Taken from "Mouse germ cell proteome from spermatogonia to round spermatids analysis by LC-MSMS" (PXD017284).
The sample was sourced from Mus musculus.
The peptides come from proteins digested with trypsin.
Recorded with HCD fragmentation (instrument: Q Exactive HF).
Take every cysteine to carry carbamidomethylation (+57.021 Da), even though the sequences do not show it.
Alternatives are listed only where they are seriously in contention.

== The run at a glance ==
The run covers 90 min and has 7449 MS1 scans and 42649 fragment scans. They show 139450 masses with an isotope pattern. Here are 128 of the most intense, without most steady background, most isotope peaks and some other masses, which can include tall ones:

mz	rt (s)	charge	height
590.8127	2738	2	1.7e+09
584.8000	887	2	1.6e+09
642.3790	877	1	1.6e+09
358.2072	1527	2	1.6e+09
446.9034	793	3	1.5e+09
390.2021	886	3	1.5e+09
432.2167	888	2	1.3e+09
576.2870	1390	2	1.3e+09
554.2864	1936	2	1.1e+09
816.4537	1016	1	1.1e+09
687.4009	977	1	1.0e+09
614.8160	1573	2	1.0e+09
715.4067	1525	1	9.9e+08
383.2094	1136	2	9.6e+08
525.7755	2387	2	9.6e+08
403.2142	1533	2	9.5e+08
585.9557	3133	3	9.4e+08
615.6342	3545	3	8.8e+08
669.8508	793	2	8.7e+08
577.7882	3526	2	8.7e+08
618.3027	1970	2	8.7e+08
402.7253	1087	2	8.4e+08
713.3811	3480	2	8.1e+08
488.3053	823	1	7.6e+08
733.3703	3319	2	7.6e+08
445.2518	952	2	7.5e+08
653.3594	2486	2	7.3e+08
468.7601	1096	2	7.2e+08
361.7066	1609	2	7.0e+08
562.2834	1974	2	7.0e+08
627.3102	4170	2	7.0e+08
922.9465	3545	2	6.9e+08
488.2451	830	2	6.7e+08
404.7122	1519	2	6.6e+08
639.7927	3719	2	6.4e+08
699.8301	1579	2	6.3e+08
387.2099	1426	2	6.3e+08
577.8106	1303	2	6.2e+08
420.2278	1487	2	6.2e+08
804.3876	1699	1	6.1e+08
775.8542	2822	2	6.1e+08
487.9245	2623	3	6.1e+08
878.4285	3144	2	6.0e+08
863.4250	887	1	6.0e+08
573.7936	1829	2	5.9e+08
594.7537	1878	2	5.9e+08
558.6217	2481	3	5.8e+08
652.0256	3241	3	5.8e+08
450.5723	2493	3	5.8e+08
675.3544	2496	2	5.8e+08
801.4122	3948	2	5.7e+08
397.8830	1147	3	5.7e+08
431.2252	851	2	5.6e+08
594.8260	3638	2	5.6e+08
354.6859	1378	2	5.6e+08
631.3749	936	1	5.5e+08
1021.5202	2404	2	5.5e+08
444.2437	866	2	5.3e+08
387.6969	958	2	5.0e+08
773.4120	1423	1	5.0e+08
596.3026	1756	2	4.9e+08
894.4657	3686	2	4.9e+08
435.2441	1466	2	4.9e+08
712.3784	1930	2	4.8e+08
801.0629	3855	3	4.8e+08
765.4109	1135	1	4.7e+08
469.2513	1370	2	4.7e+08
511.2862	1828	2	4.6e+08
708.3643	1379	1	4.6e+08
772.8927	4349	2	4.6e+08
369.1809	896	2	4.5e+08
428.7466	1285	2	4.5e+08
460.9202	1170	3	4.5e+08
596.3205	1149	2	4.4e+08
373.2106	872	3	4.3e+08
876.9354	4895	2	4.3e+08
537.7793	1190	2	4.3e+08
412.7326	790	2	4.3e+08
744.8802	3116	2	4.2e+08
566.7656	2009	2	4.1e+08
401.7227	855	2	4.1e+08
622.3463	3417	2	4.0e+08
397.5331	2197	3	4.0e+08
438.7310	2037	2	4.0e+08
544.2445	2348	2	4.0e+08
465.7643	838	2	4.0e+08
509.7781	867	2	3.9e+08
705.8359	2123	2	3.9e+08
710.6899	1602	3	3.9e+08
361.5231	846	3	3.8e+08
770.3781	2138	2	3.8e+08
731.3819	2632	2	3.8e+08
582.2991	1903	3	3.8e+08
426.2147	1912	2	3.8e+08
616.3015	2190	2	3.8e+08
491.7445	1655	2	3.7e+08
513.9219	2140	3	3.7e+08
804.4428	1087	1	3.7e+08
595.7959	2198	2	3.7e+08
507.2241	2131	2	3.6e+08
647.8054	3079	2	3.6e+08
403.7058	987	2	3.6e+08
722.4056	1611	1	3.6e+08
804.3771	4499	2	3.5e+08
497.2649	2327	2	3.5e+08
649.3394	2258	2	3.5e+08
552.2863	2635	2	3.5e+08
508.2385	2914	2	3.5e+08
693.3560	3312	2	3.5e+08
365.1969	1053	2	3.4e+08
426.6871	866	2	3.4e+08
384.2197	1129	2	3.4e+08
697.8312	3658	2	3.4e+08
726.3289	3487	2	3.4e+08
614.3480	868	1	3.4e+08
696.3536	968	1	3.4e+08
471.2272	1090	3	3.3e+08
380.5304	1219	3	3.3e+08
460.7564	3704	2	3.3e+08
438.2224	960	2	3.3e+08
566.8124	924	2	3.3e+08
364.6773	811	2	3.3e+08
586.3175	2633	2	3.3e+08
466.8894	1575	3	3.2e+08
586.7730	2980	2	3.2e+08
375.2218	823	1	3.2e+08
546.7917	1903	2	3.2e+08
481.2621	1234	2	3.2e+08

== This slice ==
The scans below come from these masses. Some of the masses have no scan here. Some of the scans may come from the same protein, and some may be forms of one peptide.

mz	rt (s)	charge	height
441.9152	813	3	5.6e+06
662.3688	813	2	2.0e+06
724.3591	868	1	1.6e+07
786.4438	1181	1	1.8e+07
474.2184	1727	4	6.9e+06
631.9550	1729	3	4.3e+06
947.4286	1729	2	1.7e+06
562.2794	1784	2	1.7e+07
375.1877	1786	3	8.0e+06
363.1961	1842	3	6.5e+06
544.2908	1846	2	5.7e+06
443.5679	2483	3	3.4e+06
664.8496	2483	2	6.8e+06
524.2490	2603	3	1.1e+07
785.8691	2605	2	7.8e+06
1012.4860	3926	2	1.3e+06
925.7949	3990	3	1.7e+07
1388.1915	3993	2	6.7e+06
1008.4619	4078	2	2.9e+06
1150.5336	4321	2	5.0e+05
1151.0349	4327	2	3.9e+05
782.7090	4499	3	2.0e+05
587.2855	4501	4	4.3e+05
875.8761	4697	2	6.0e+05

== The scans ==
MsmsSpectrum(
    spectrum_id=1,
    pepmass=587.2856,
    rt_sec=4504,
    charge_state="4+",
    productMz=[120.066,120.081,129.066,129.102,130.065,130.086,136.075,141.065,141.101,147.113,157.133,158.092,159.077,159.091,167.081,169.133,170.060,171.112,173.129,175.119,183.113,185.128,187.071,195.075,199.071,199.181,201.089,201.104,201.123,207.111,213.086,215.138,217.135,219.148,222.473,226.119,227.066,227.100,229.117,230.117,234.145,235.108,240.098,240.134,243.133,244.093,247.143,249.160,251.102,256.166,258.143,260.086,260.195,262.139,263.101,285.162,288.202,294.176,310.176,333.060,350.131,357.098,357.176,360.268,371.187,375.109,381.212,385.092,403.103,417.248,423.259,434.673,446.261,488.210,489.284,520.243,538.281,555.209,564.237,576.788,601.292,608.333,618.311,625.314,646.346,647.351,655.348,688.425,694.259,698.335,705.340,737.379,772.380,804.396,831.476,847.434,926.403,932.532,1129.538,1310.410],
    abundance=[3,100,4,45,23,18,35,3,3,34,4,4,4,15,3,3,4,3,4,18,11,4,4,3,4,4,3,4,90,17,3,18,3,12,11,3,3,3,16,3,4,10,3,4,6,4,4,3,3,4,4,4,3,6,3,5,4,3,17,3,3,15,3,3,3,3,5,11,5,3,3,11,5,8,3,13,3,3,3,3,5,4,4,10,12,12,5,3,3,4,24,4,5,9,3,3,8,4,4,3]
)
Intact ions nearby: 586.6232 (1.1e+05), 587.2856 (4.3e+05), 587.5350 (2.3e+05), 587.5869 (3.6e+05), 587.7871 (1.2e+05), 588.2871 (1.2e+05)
What it could be:
#1 KEFLHN(+0.98)GPDLQDFVSGDLADK - 95%
Peak identities:
immonium F: 120.081
y1-H2O: 129.102
y1-NH3: 130.086
y1: 147.113
b2-H2O: 240.134
b2: 258.143
SGD internal: 260.086
y2: 262.139
DLQ internal: 357.176
y4: 446.261
b9(2+): 520.243
b10(2+): 576.788
y6-NH3: 601.292
y6: 618.311
b5: 655.348
b12(2+): 698.335
y7: 705.340
y8: 804.396

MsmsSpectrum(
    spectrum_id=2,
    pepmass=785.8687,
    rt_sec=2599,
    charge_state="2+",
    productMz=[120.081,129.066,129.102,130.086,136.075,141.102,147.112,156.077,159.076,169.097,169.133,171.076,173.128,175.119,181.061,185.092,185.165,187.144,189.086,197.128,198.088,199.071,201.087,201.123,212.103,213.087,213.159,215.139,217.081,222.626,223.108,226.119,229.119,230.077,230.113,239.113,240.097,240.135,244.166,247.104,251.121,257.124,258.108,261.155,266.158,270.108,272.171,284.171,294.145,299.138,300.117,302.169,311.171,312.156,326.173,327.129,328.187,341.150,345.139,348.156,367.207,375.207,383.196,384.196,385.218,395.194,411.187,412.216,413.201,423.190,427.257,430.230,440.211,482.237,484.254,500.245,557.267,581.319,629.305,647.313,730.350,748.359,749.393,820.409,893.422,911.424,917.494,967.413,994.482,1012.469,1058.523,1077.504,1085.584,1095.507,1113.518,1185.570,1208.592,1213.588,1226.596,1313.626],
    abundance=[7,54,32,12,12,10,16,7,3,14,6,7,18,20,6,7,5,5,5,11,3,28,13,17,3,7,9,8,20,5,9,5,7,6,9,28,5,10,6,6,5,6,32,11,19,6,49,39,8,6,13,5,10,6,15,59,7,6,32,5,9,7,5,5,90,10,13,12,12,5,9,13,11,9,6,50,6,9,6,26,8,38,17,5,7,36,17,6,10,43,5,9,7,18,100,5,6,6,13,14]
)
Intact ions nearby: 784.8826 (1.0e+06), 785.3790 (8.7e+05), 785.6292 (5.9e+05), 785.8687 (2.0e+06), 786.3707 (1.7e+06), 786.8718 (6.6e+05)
What it could be:
#1 GAESITTYTFN(+0.98)THK - 99%
Peak identities:
immonium F: 120.081
b2: 129.066
y1-H2O: 129.102
y1-NH3: 130.086
immonium Y: 136.075
y1: 147.112
SI-CO internal: 173.128
IT-CO internal: 187.144
ES-CO internal: 189.086
IT-H2O internal: 197.128
ES-H2O internal: 199.071
AE internal: 201.087
SI internal: 201.123
IT internal: 215.139
ES internal: 217.081
a3: 230.113
TH internal: 239.113
b3-H2O: 240.097
b3: 258.108
y2: 284.171
SIT internal: 302.169
b4-H2O: 327.129
b4: 345.139
y3-H2O: 367.207
y3: 385.218
b5-H2O: 440.211
y4-H2O: 482.237
y4: 500.245
y9(2+): 557.267
y5-H2O: 629.305
y5: 647.313
y6-H2O: 730.350
y6: 748.359
y7: 911.424
y8: 1012.469
y9-H2O: 1095.507
y9: 1113.518
y10-H2O: 1208.592
y10: 1226.596
y11: 1313.626

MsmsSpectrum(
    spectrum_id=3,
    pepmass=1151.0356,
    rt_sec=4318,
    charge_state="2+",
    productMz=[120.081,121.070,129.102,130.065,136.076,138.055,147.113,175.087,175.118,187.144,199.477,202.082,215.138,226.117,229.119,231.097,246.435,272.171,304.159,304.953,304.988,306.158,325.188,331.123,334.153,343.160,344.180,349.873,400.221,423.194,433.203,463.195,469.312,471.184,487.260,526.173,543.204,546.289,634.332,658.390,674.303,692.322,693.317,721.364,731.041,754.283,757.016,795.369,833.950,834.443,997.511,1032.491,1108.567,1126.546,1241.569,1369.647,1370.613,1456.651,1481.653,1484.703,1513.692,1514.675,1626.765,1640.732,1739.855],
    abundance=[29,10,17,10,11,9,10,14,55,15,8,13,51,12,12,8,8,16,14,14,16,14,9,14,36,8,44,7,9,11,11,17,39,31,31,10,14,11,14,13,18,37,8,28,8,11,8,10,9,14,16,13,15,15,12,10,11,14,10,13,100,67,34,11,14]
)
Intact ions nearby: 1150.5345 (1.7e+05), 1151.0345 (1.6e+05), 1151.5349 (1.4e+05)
What it could be:
#1 SNETELLGSQDEYLSFSQPR at M+1 - 99%
Peak identities:
immonium F: 120.081
immonium Y: 136.076
y1: 175.118
b2: 202.082
y2: 272.171
b3: 331.123
TEL internal: 344.180
y4: 487.260
b5-H2O: 543.204
y5: 634.332
b6: 674.303
y6: 721.364
y7: 834.443
y8: 997.511
y9: 1126.546
y10: 1241.569
y11: 1369.647
y12: 1456.651
y13: 1513.692
y14: 1626.765
y15: 1739.855

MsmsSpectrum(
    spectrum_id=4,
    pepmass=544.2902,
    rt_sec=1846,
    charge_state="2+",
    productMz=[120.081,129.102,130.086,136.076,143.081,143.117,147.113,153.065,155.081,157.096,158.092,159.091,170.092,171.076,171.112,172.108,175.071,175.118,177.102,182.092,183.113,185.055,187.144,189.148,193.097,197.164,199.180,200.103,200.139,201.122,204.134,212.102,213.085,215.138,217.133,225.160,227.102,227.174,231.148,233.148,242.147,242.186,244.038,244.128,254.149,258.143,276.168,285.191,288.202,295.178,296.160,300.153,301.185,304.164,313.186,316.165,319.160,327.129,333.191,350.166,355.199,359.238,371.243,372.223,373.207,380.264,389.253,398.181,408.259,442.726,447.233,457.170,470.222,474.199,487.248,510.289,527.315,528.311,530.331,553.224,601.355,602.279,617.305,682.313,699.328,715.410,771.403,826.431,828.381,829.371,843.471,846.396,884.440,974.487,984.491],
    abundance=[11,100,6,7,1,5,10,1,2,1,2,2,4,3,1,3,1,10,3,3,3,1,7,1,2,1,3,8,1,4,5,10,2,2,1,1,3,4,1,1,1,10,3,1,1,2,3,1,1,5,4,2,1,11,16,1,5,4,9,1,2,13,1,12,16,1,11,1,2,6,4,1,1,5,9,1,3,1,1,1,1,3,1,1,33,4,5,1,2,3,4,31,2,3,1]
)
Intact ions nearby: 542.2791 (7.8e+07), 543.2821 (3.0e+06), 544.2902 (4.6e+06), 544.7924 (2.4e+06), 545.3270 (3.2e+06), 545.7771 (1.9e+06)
What it could be:
#1 IKFPDNPEK - 99%
Peak identities:
immonium F: 120.081
y1-H2O: 129.102
y1-NH3: 130.086
y1: 147.113
b2-NH3: 225.160
b2: 242.186
y4(2+): 244.128
y2-H2O: 258.143
PDN internal: 327.129
y6(2+): 350.166
y3-H2O: 355.199
b3-H2O: 371.243
b3-NH3: 372.223
y3: 373.207
b3: 389.253
y4-NH3: 470.222
FPDN internal: 474.199
y4: 487.248
PDNPE internal: 553.224
y5: 602.279
y6: 699.328
y7-H2O: 828.381
y7-NH3: 829.371
y7: 846.396
y8: 974.487

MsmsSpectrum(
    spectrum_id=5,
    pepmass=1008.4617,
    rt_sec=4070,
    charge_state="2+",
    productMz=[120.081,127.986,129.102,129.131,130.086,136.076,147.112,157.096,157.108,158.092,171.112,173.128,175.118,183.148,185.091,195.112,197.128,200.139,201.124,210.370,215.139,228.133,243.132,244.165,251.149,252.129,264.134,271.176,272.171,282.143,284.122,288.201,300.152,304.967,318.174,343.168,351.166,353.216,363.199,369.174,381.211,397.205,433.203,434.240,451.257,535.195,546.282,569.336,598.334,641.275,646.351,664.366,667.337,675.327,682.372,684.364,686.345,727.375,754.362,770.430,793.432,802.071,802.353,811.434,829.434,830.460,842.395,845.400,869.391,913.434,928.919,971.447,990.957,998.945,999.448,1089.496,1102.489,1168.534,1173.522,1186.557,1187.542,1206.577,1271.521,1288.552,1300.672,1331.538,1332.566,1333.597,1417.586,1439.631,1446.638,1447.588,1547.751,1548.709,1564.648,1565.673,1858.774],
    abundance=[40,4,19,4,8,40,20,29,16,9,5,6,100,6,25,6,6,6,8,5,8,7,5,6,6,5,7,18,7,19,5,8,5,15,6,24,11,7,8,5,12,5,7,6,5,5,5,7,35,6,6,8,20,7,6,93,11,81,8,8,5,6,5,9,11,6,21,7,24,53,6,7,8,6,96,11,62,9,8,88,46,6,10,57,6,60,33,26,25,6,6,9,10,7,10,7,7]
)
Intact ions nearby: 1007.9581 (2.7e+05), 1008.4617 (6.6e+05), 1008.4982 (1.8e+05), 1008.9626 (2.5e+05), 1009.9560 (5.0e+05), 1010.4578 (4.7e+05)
What it could be:
#1 RGEIIDNDMEDEFYLR at M+1 - 99%
Peak identities:
immonium F: 120.081
immonium Y: 136.076
y1-H2O: 157.108
y1-NH3: 158.092
y1: 175.118
EI-CO internal: 215.139
EI internal: 243.132
y2-NH3: 271.176
GEI-H2O internal: 282.143
y2: 288.201
GEI internal: 300.152
b3: 343.168
y3-NH3: 434.240
y3: 451.257
b5: 569.336
y4: 598.334
b6-NH3: 667.337
b6: 684.364
y5: 727.375
y6: 842.395
b8: 913.434
y7: 971.447
precursor-H2O(2+): 998.945
precursor-NH3(2+): 999.448
y8: 1102.489
b10: 1173.522
b11-NH3: 1271.521
b11: 1288.552
y10: 1331.538
b12: 1417.586
b13: 1564.648

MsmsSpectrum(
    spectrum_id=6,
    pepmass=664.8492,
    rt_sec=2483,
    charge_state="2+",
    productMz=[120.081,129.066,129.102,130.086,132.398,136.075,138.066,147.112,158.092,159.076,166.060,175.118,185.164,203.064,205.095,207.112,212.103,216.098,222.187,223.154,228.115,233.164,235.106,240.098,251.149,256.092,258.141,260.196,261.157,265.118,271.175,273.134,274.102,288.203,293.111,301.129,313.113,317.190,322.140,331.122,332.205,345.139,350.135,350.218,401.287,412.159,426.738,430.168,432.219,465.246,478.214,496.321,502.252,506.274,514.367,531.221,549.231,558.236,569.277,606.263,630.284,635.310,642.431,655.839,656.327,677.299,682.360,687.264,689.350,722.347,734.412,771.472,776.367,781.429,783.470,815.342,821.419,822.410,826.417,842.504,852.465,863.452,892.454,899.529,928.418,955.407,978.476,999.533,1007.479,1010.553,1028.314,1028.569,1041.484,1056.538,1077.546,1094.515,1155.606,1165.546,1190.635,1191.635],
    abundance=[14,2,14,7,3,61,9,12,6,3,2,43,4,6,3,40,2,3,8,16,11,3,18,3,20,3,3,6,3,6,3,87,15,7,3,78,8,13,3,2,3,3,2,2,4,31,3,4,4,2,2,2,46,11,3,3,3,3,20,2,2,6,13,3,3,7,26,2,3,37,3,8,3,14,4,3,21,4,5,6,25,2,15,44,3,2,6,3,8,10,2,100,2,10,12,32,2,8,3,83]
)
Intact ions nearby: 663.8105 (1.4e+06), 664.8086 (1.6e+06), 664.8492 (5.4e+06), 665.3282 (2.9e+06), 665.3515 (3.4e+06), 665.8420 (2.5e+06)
What it could be:
#1 HYEGAEQILIR - 99%
Peak identities:
GA internal: 129.066
immonium Y: 136.075
y1-NH3: 158.092
y1: 175.118
YE-CO internal: 265.118
y2-NH3: 271.175
a2: 273.134
y2: 288.203
YE internal: 293.111
b2: 301.129
YEG internal: 350.135
y3: 401.287
b3-H2O: 412.159
b3: 430.168
y9-NH3(2+): 506.274
y4: 514.367
b5: 558.236
b10-NH3(2+): 569.277
y5: 642.431
precursor-H2O(2+): 655.839
precursor-NH3(2+): 656.327
b6: 687.264
y6: 771.472
b7: 815.342
y7: 842.504
y8: 899.529
b8: 928.418
y9-H2O: 1010.553
y9: 1028.569
b9: 1041.484
y10: 1191.635

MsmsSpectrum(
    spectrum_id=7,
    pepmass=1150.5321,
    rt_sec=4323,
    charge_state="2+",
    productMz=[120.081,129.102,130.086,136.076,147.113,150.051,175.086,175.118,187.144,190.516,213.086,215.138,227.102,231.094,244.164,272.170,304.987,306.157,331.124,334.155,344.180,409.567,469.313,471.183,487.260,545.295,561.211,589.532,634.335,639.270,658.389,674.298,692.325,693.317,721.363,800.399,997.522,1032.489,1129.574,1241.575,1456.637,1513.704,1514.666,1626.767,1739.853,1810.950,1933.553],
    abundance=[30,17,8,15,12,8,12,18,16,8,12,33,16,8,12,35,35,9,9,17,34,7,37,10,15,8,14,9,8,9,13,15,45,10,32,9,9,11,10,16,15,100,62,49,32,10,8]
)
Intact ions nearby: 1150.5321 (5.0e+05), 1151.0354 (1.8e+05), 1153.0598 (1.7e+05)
What it could be:
#1 SNETELLGSQDEYLSFSQPR - 99%
Peak identities:
immonium F: 120.081
immonium Y: 136.076
y1: 175.118
y2: 272.170
b3: 331.124
TEL internal: 344.180
y4: 487.260
b5: 561.211
y5: 634.335
b6: 674.298
y6: 721.363
y10: 1241.575
y14: 1626.767
y15: 1739.853

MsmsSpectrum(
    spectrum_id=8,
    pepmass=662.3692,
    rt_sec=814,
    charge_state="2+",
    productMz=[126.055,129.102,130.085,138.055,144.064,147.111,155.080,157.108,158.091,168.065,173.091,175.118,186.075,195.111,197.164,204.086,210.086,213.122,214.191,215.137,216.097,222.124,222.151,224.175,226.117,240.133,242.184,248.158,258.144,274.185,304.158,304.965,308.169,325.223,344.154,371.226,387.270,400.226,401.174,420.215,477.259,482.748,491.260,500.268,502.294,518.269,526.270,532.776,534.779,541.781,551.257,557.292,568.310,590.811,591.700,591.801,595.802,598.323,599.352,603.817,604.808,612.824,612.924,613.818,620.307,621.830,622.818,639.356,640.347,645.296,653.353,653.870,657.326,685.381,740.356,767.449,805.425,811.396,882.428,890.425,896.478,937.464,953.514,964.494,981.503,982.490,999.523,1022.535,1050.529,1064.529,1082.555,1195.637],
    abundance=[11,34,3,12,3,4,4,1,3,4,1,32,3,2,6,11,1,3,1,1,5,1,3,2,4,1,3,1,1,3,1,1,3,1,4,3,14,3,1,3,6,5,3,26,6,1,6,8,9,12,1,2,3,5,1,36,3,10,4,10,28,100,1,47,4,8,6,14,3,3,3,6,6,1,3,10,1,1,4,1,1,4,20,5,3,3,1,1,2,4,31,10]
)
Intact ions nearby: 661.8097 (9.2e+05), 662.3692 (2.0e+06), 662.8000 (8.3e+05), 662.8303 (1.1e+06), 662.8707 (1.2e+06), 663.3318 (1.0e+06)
What it could be:
#1 KIEGEKHDIVR - 99%
Peak identities:
y1-H2O: 157.108
y1-NH3: 158.091
y1: 175.118
a2: 214.191
b2-H2O: 224.175
b2: 242.184
y2: 274.185
b3: 371.226
y3: 387.270
y8(2+): 477.259
y4: 502.294
y9-H2O(2+): 532.776
y9(2+): 541.781
b5: 557.292
y10(2+): 598.323
y5: 639.356
b6: 685.381
y6: 767.449
b7-NH3: 805.425
y7: 896.478
b8: 937.464
y8: 953.514
y9-H2O: 1064.529
y9: 1082.555
y10: 1195.637

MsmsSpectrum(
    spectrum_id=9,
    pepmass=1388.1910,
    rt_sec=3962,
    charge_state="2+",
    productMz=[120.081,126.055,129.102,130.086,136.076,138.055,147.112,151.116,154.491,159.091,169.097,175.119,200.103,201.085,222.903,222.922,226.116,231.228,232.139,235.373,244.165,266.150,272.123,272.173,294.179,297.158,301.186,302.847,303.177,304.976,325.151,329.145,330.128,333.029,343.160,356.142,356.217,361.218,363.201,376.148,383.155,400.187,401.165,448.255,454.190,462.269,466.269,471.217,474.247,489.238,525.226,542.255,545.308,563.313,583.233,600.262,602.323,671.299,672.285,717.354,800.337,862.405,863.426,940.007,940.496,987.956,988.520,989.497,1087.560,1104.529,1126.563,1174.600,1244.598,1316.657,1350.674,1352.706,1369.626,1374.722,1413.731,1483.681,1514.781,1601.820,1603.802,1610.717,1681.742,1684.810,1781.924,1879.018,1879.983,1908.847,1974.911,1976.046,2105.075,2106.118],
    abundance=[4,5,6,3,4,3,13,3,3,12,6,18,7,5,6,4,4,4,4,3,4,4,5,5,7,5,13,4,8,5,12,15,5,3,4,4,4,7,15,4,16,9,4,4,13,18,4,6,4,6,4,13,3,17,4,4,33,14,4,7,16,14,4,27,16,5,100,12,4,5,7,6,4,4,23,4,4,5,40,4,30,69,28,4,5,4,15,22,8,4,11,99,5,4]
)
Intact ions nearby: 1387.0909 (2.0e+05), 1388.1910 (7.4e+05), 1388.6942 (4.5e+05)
What it could be:
#1 AQEAAAEEPPPAVTPAASVSALDLGEQR - 99%
Peak identities:
PA internal: 169.097
y1: 175.119
b2: 200.103
EA internal: 201.085
PPA internal: 266.150
EAA internal: 272.123
y2: 303.177
b3: 329.145
AEE internal: 330.128
EAAA internal: 343.160
EEP internal: 356.142
PPPA internal: 363.201
b4-NH3: 383.155
b4: 400.187
AAEE internal: 401.165
b5-NH3: 454.190
PPPAV internal: 462.269
b5: 471.217
y4: 489.238
b6-NH3: 525.226
b6: 542.255
y5: 602.323
b7: 671.299
y6: 717.354
b8: 800.337
y19(2+): 940.007
y9: 988.520
y10: 1087.560
y11: 1174.600
b13-NH3: 1244.598
y13: 1316.657
y14: 1413.731
y15: 1514.781
y18: 1781.924
y19: 1879.018
y20: 1976.046
y21: 2105.075

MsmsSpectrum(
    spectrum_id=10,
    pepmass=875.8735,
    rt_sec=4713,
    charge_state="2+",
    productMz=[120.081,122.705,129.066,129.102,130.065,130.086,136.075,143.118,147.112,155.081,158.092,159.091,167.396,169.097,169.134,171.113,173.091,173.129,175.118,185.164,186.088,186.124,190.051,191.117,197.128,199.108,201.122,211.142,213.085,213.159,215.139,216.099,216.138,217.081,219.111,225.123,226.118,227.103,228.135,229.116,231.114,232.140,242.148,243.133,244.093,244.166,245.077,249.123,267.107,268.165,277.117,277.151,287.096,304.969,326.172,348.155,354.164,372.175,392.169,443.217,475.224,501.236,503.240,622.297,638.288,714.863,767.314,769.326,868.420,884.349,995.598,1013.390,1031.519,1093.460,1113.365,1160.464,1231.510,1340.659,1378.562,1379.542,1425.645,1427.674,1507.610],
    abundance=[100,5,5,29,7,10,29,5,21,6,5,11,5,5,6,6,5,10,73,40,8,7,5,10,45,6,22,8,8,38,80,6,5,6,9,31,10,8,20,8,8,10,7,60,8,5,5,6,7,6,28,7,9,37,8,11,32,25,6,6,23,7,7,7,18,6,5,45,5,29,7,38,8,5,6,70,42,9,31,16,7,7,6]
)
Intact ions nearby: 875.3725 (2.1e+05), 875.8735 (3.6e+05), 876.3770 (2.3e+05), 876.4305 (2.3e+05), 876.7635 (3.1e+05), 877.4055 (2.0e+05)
What it could be:
#1 ELEFAFEDMYNADR at M+1 - 99%
Peak identities:
immonium F: 120.081
immonium Y: 136.075
y1-NH3: 158.092
y1: 175.118
NA internal: 186.088
FA-CO internal: 191.117
a2: 215.139
ED-CO internal: 217.081
FA internal: 219.111
b2-H2O: 225.123
b2: 243.133
ED internal: 245.077
EF-CO internal: 249.123
EF internal: 277.117
EFA internal: 348.155
b3-H2O: 354.164
b3: 372.175
y4: 475.224
b4-H2O: 501.236
y5: 638.288
y6: 769.326
y7: 884.349
y8: 1013.390
y9: 1160.464
y10: 1231.510
y11: 1378.562
y12: 1507.610

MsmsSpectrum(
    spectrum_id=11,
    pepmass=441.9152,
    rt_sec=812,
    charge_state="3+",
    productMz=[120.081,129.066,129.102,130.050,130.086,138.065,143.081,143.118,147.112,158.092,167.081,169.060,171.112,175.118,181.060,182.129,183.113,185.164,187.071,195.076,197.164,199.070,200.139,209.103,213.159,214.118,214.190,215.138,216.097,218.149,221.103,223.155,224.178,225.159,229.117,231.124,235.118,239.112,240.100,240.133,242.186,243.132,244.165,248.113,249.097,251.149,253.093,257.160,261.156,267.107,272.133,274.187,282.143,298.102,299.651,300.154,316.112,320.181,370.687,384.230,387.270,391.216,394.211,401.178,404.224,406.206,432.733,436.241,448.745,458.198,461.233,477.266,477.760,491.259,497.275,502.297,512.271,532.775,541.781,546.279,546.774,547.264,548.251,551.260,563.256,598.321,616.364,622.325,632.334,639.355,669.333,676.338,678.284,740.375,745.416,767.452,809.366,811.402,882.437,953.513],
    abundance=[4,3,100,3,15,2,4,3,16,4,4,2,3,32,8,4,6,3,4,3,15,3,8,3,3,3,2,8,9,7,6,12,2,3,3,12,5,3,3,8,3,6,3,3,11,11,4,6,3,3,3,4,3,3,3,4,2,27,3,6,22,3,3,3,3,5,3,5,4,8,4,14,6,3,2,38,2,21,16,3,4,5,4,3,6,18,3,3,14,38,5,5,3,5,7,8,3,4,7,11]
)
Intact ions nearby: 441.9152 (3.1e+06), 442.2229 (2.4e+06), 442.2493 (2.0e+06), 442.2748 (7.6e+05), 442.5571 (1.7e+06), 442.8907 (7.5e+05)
Same neutral mass as scan 8, at another charge and at about the same time. Recurring here: scan 8's y3, y4, y5, y6, y8, y8(2+), y9(2+) and y10(2+).
What it could be:
#1 KIEGEKHDIVR - 99%
Peak identities:
y1-NH3: 158.092
y1: 175.118
a2: 214.190
b2-H2O: 224.178
b2-NH3: 225.159
b2: 242.186
y2-NH3: 257.160
y2: 274.187
IEG-H2O internal: 282.143
EGE-H2O internal: 298.102
IEG internal: 300.154
EGE internal: 316.112
y5(2+): 320.181
y6(2+): 384.230
y3: 387.270
precursor-NH3(3+): 436.241
y7(2+): 448.745
y8(2+): 477.266
y4: 502.297
y9-H2O(2+): 532.775
y9(2+): 541.781
y10(2+): 598.321
y5-NH3: 622.325
y5: 639.355
y6: 767.452
y8: 953.513

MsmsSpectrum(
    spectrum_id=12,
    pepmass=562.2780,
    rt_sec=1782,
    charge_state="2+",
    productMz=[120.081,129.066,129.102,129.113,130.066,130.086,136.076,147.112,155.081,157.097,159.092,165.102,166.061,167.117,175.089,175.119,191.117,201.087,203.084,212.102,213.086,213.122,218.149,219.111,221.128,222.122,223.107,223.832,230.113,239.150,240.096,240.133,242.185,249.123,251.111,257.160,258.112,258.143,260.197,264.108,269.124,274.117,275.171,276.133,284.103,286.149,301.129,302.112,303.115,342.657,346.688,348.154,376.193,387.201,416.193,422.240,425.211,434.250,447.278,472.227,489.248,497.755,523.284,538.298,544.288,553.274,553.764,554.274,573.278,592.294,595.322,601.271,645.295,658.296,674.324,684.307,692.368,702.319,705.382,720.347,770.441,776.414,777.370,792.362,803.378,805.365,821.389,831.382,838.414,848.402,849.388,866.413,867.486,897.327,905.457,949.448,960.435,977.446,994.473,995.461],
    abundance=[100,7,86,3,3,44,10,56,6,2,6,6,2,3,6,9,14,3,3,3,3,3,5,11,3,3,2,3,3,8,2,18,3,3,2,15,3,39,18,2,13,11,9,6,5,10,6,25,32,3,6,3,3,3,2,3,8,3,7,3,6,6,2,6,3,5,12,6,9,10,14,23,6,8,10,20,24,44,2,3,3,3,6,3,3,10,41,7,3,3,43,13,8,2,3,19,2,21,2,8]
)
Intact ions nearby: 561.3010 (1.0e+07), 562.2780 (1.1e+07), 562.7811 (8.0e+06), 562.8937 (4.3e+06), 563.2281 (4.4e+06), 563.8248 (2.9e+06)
What it could be:
#1 ERWETFQK - 99%
Peak identities:
immonium F: 120.081
y1-H2O: 129.102
immonium R: 129.113
y1-NH3: 130.086
y1: 147.112
immonium W: 159.092
TF-CO internal: 221.128
TF internal: 249.123
y2-H2O: 257.160
y2-NH3: 258.143
b2-NH3: 269.124
y2: 275.171
FQ internal: 276.133
b2: 286.149
b5-H2O(2+): 342.657
b6-H2O(2+): 416.193
y3: 422.240
b3: 472.227
y7-NH3(2+): 489.248
y7(2+): 497.755
y4: 523.284
precursor-H2O(2+): 553.274
precursor-NH3(2+): 553.764
a4: 573.278
b4: 601.271
a5: 674.324
b5-H2O: 684.307
b5: 702.319
y6-NH3: 821.389
b6-H2O: 831.382
y6: 838.414
b6: 849.388
a7: 949.448
b7: 977.446

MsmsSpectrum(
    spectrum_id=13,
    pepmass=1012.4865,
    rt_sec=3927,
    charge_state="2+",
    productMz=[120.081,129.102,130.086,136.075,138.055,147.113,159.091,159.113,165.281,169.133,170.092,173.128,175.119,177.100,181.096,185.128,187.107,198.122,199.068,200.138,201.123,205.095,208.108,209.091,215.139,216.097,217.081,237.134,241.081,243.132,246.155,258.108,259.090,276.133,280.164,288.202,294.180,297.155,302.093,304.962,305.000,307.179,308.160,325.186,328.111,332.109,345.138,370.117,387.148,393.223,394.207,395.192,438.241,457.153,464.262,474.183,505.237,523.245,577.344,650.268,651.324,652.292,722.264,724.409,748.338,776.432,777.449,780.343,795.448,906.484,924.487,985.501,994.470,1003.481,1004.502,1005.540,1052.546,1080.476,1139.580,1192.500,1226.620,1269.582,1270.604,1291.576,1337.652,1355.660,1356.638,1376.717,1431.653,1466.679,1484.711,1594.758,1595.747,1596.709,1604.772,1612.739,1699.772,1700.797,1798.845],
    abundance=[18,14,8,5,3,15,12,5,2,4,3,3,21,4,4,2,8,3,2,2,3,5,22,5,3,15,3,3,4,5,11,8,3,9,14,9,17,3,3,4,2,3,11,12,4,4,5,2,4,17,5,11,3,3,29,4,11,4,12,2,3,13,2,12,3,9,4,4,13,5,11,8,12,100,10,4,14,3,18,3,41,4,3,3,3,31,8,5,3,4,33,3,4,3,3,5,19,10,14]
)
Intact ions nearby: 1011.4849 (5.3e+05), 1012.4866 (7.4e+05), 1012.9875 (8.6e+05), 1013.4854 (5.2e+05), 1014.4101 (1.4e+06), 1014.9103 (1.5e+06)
What it could be:
#1 QPVSQEESSQEAFIAFAR - 99%
Peak identities:
immonium F: 120.081
VS-CO internal: 159.113
y1: 175.119
IA internal: 185.128
VS internal: 187.107
a2: 198.122
b2-H2O: 208.108
b2-NH3: 209.091
SQ internal: 216.097
ES internal: 217.081
EE-H2O internal: 241.081
y2: 246.155
QE internal: 258.108
EE internal: 259.090
b3-H2O: 307.179
b3-NH3: 308.160
b3: 325.186
SQE internal: 345.138
QEE internal: 387.148
y3: 393.223
b4-H2O: 394.207
b4-NH3: 395.192
y4: 464.262
SQEE internal: 474.183
b5-NH3: 523.245
y5: 577.344
b6-NH3: 652.292
y6: 724.409
b7-H2O: 780.343
y7: 795.448
y8-H2O: 906.484
y8: 924.487
precursor-H2O(2+): 1003.481
y9: 1052.546
y10: 1139.580
y11: 1226.620
y12-H2O: 1337.652
y12: 1355.660
y13-H2O: 1466.679
y13: 1484.711
y14-H2O: 1594.758
y14-NH3: 1595.747
y14: 1612.739
y15: 1699.772
y16: 1798.845

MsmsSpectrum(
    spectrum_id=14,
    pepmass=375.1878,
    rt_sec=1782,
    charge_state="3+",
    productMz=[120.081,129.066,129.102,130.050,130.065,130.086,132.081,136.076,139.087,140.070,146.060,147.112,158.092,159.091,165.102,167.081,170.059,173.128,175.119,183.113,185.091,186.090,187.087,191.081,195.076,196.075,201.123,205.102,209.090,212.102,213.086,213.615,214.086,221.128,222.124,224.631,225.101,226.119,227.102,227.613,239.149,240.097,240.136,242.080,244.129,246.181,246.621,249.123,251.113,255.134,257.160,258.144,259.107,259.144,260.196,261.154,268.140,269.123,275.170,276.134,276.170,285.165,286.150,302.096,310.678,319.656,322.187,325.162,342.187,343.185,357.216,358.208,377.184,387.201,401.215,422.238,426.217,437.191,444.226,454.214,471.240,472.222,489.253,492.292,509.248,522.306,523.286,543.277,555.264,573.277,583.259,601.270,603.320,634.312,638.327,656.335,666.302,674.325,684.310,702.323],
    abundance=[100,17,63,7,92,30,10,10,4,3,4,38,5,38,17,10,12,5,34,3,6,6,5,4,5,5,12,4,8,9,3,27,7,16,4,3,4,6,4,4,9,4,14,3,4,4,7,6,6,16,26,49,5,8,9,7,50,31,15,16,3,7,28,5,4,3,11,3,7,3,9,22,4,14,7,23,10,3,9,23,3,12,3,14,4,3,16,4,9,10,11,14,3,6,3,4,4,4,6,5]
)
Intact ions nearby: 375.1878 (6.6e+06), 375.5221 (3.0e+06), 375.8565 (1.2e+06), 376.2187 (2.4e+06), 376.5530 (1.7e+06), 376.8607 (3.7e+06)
The same neutral mass as scan 12, in a different charge state and at about the same time. Recurring here: that scan's b2, b4, b5, y1, y2, y3 and y4.
What it could be:
#1 ERWETFQK - 99%
Peak identities:
immonium F: 120.081
y1-H2O: 129.102
y1-NH3: 130.086
y1: 147.112
immonium W: 159.091
b3-H2O(2+): 227.613
y2-H2O: 257.160
y2-NH3: 258.144
b2-H2O: 268.140
b2-NH3: 269.123
y2: 275.170
b2: 286.150
TFQ internal: 377.184
y3: 422.238
b3-H2O: 454.214
y4: 523.286
a4: 573.277
b4-H2O: 583.259
b4: 601.270
y5-H2O: 634.312
a5: 674.325
b5-H2O: 684.310
b5: 702.323

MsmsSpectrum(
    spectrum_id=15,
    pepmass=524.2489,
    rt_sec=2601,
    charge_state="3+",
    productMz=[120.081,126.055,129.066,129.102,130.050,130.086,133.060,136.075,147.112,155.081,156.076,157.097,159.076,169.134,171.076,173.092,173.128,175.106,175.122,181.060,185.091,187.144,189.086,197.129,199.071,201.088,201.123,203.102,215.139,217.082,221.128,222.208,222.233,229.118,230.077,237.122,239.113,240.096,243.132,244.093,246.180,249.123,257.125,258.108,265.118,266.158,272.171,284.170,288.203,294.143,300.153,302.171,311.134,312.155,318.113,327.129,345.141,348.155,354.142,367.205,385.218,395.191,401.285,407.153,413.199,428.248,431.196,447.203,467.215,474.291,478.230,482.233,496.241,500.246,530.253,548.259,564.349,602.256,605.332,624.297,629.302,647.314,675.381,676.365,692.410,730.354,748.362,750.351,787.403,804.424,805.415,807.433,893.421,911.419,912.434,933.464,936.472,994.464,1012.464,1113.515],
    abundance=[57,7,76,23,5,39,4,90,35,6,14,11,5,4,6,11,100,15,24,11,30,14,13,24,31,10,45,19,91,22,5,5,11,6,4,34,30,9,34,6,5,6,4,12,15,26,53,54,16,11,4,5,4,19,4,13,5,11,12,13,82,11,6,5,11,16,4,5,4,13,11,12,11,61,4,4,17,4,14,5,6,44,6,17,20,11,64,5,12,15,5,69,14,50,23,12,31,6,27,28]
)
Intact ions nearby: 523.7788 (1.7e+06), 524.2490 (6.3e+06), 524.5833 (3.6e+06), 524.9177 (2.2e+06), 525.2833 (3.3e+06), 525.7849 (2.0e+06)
The same neutral mass as scan 2, at another charge and at about the same time. The peaks in common include scan 2's y2, y3, y4, y5, y6, y7, y8 and y9.
What it could be:
#1 GAESITTYTFN(+0.98)THK - 99%
Peak identities:
immonium F: 120.081
b2: 129.066
y1-H2O: 129.102
y1-NH3: 130.086
immonium Y: 136.075
y1: 147.112
b3-H2O: 240.096
b3: 258.108
y2-H2O: 266.158
y2: 284.170
SIT internal: 302.171
b4-H2O: 327.129
b4: 345.141
N(+0.98)TH internal: 354.142
y3-H2O: 367.205
y3: 385.218
y7-H2O(2+): 447.203
TTYT internal: 467.215
y4-H2O: 482.233
y4: 500.246
y9-H2O(2+): 548.259
y5-H2O: 629.302
y5: 647.314
y6-H2O: 730.354
y6: 748.362
y7-H2O: 893.421
y7: 911.419
y8-H2O: 994.464
y8: 1012.464
y9: 1113.515

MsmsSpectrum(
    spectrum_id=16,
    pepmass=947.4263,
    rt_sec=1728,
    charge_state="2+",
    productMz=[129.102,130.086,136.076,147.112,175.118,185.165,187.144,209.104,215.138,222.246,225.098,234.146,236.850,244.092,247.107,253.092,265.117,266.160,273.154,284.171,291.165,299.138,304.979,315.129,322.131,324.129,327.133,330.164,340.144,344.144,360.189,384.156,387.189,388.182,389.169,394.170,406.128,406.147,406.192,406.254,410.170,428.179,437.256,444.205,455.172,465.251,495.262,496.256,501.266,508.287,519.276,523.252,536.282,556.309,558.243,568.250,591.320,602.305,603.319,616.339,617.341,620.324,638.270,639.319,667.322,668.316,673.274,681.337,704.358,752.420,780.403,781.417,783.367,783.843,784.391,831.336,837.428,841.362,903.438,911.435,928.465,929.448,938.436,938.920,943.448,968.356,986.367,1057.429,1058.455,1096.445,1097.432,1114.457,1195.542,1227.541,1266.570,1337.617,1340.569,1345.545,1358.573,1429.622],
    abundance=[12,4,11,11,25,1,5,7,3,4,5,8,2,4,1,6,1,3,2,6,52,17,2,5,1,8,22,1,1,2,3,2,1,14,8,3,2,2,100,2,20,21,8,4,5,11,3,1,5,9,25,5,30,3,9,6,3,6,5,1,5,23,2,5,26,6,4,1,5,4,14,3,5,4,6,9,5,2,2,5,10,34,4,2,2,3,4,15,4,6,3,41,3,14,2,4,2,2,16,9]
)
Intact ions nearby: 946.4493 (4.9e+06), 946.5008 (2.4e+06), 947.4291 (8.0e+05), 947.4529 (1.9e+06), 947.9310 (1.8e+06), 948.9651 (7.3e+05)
What it could be:
#1 VLDHAMIGPEGTDNCHK - 99%
Peak identities:
y1-H2O: 129.102
y1-NH3: 130.086
y1: 147.112
a2: 185.165
y2-H2O: 266.160
y2: 284.171
DHA internal: 324.129
HAM internal: 340.144
y3: 444.205
DHAM internal: 455.172
b4: 465.251
a5: 508.287
b10-H2O(2+): 523.252
b5: 536.282
y4: 558.243
b6: 667.322
y5: 673.274
b7: 780.403
y14(2+): 783.843
y7: 831.336
b8: 837.428
y15(2+): 841.362
precursor-H2O(2+): 938.436
precursor-NH3(2+): 938.920
y9: 1057.429
y10-H2O: 1096.445
y10-NH3: 1097.432
y10: 1114.457
y11: 1227.541
y12-H2O: 1340.569
y12: 1358.573
y13: 1429.622

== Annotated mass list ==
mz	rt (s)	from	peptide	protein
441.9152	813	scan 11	KIEGEKHDIVR	Ctnnbl1
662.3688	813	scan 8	KIEGEKHDIVR	Ctnnbl1
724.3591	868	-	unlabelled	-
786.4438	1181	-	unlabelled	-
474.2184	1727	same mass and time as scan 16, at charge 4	VLDHAMIGPEGTDNCHK	Ctnnbl1
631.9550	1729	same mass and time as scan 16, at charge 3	VLDHAMIGPEGTDNCHK	Ctnnbl1
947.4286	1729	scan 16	VLDHAMIGPEGTDNCHK	Ctnnbl1
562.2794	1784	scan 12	ERWETFQK	Cenpv
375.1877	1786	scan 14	ERWETFQK	Cenpv
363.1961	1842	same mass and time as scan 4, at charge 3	IKFPDNPEK	Ctnnbl1
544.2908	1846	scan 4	IKFPDNPEK	Ctnnbl1
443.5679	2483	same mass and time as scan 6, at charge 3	HYEGAEQILIR	Fcsk
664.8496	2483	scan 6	HYEGAEQILIR	Fcsk
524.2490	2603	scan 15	GAESITTYTFN(+0.98)THK	Cenpv
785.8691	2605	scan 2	GAESITTYTFN(+0.98)THK	Cenpv
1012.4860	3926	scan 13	QPVSQEESSQEAFIAFAR	Efl1
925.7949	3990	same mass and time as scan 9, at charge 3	AQEAAAEEPPPAVTPAASVSALDLGEQR	Cenpv
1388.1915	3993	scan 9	AQEAAAEEPPPAVTPAASVSALDLGEQR	Cenpv
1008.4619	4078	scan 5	RGEIIDNDMEDEFYLR at M+1	Ctnnbl1
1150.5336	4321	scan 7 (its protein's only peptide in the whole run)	SNETELLGSQDEYLSFSQPR	Cep295 (rests on one peptide)
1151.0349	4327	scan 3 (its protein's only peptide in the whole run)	SNETELLGSQDEYLSFSQPR at M+1	Cep295 (rests on one peptide)
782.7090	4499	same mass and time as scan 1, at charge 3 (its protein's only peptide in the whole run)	KEFLHN(+0.98)GPDLQDFVSGDLADK	Lias (rests on one peptide)
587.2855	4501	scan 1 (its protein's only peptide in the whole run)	KEFLHN(+0.98)GPDLQDFVSGDLADK	Lias (rests on one peptide)
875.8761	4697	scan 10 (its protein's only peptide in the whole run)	ELEFAFEDMYNADR at M+1	Cep295 (rests on one peptide)

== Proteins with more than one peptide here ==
- Scans 2, 9, 12, 14 and 15: 3 peptides of Centromere protein V (Cenpv, Q9CXS4). These scans cover residues 65-100 and 174-187 of its 252 residues.
- Scans 3, 7 and 10: 2 peptides of Centrosomal protein of 295 kDa (Cep295, Q8BQ48). These scans cover residues 302-315 and 1520-1539 of its 2412 residues.
- Scans 4, 5, 8, 11 and 16: 4 peptides of Beta-catenin-like protein 1 (Ctnnbl1, Q9CWL8). These scans cover residues 101-109, 356-372 and 458-484 of its 563 residues.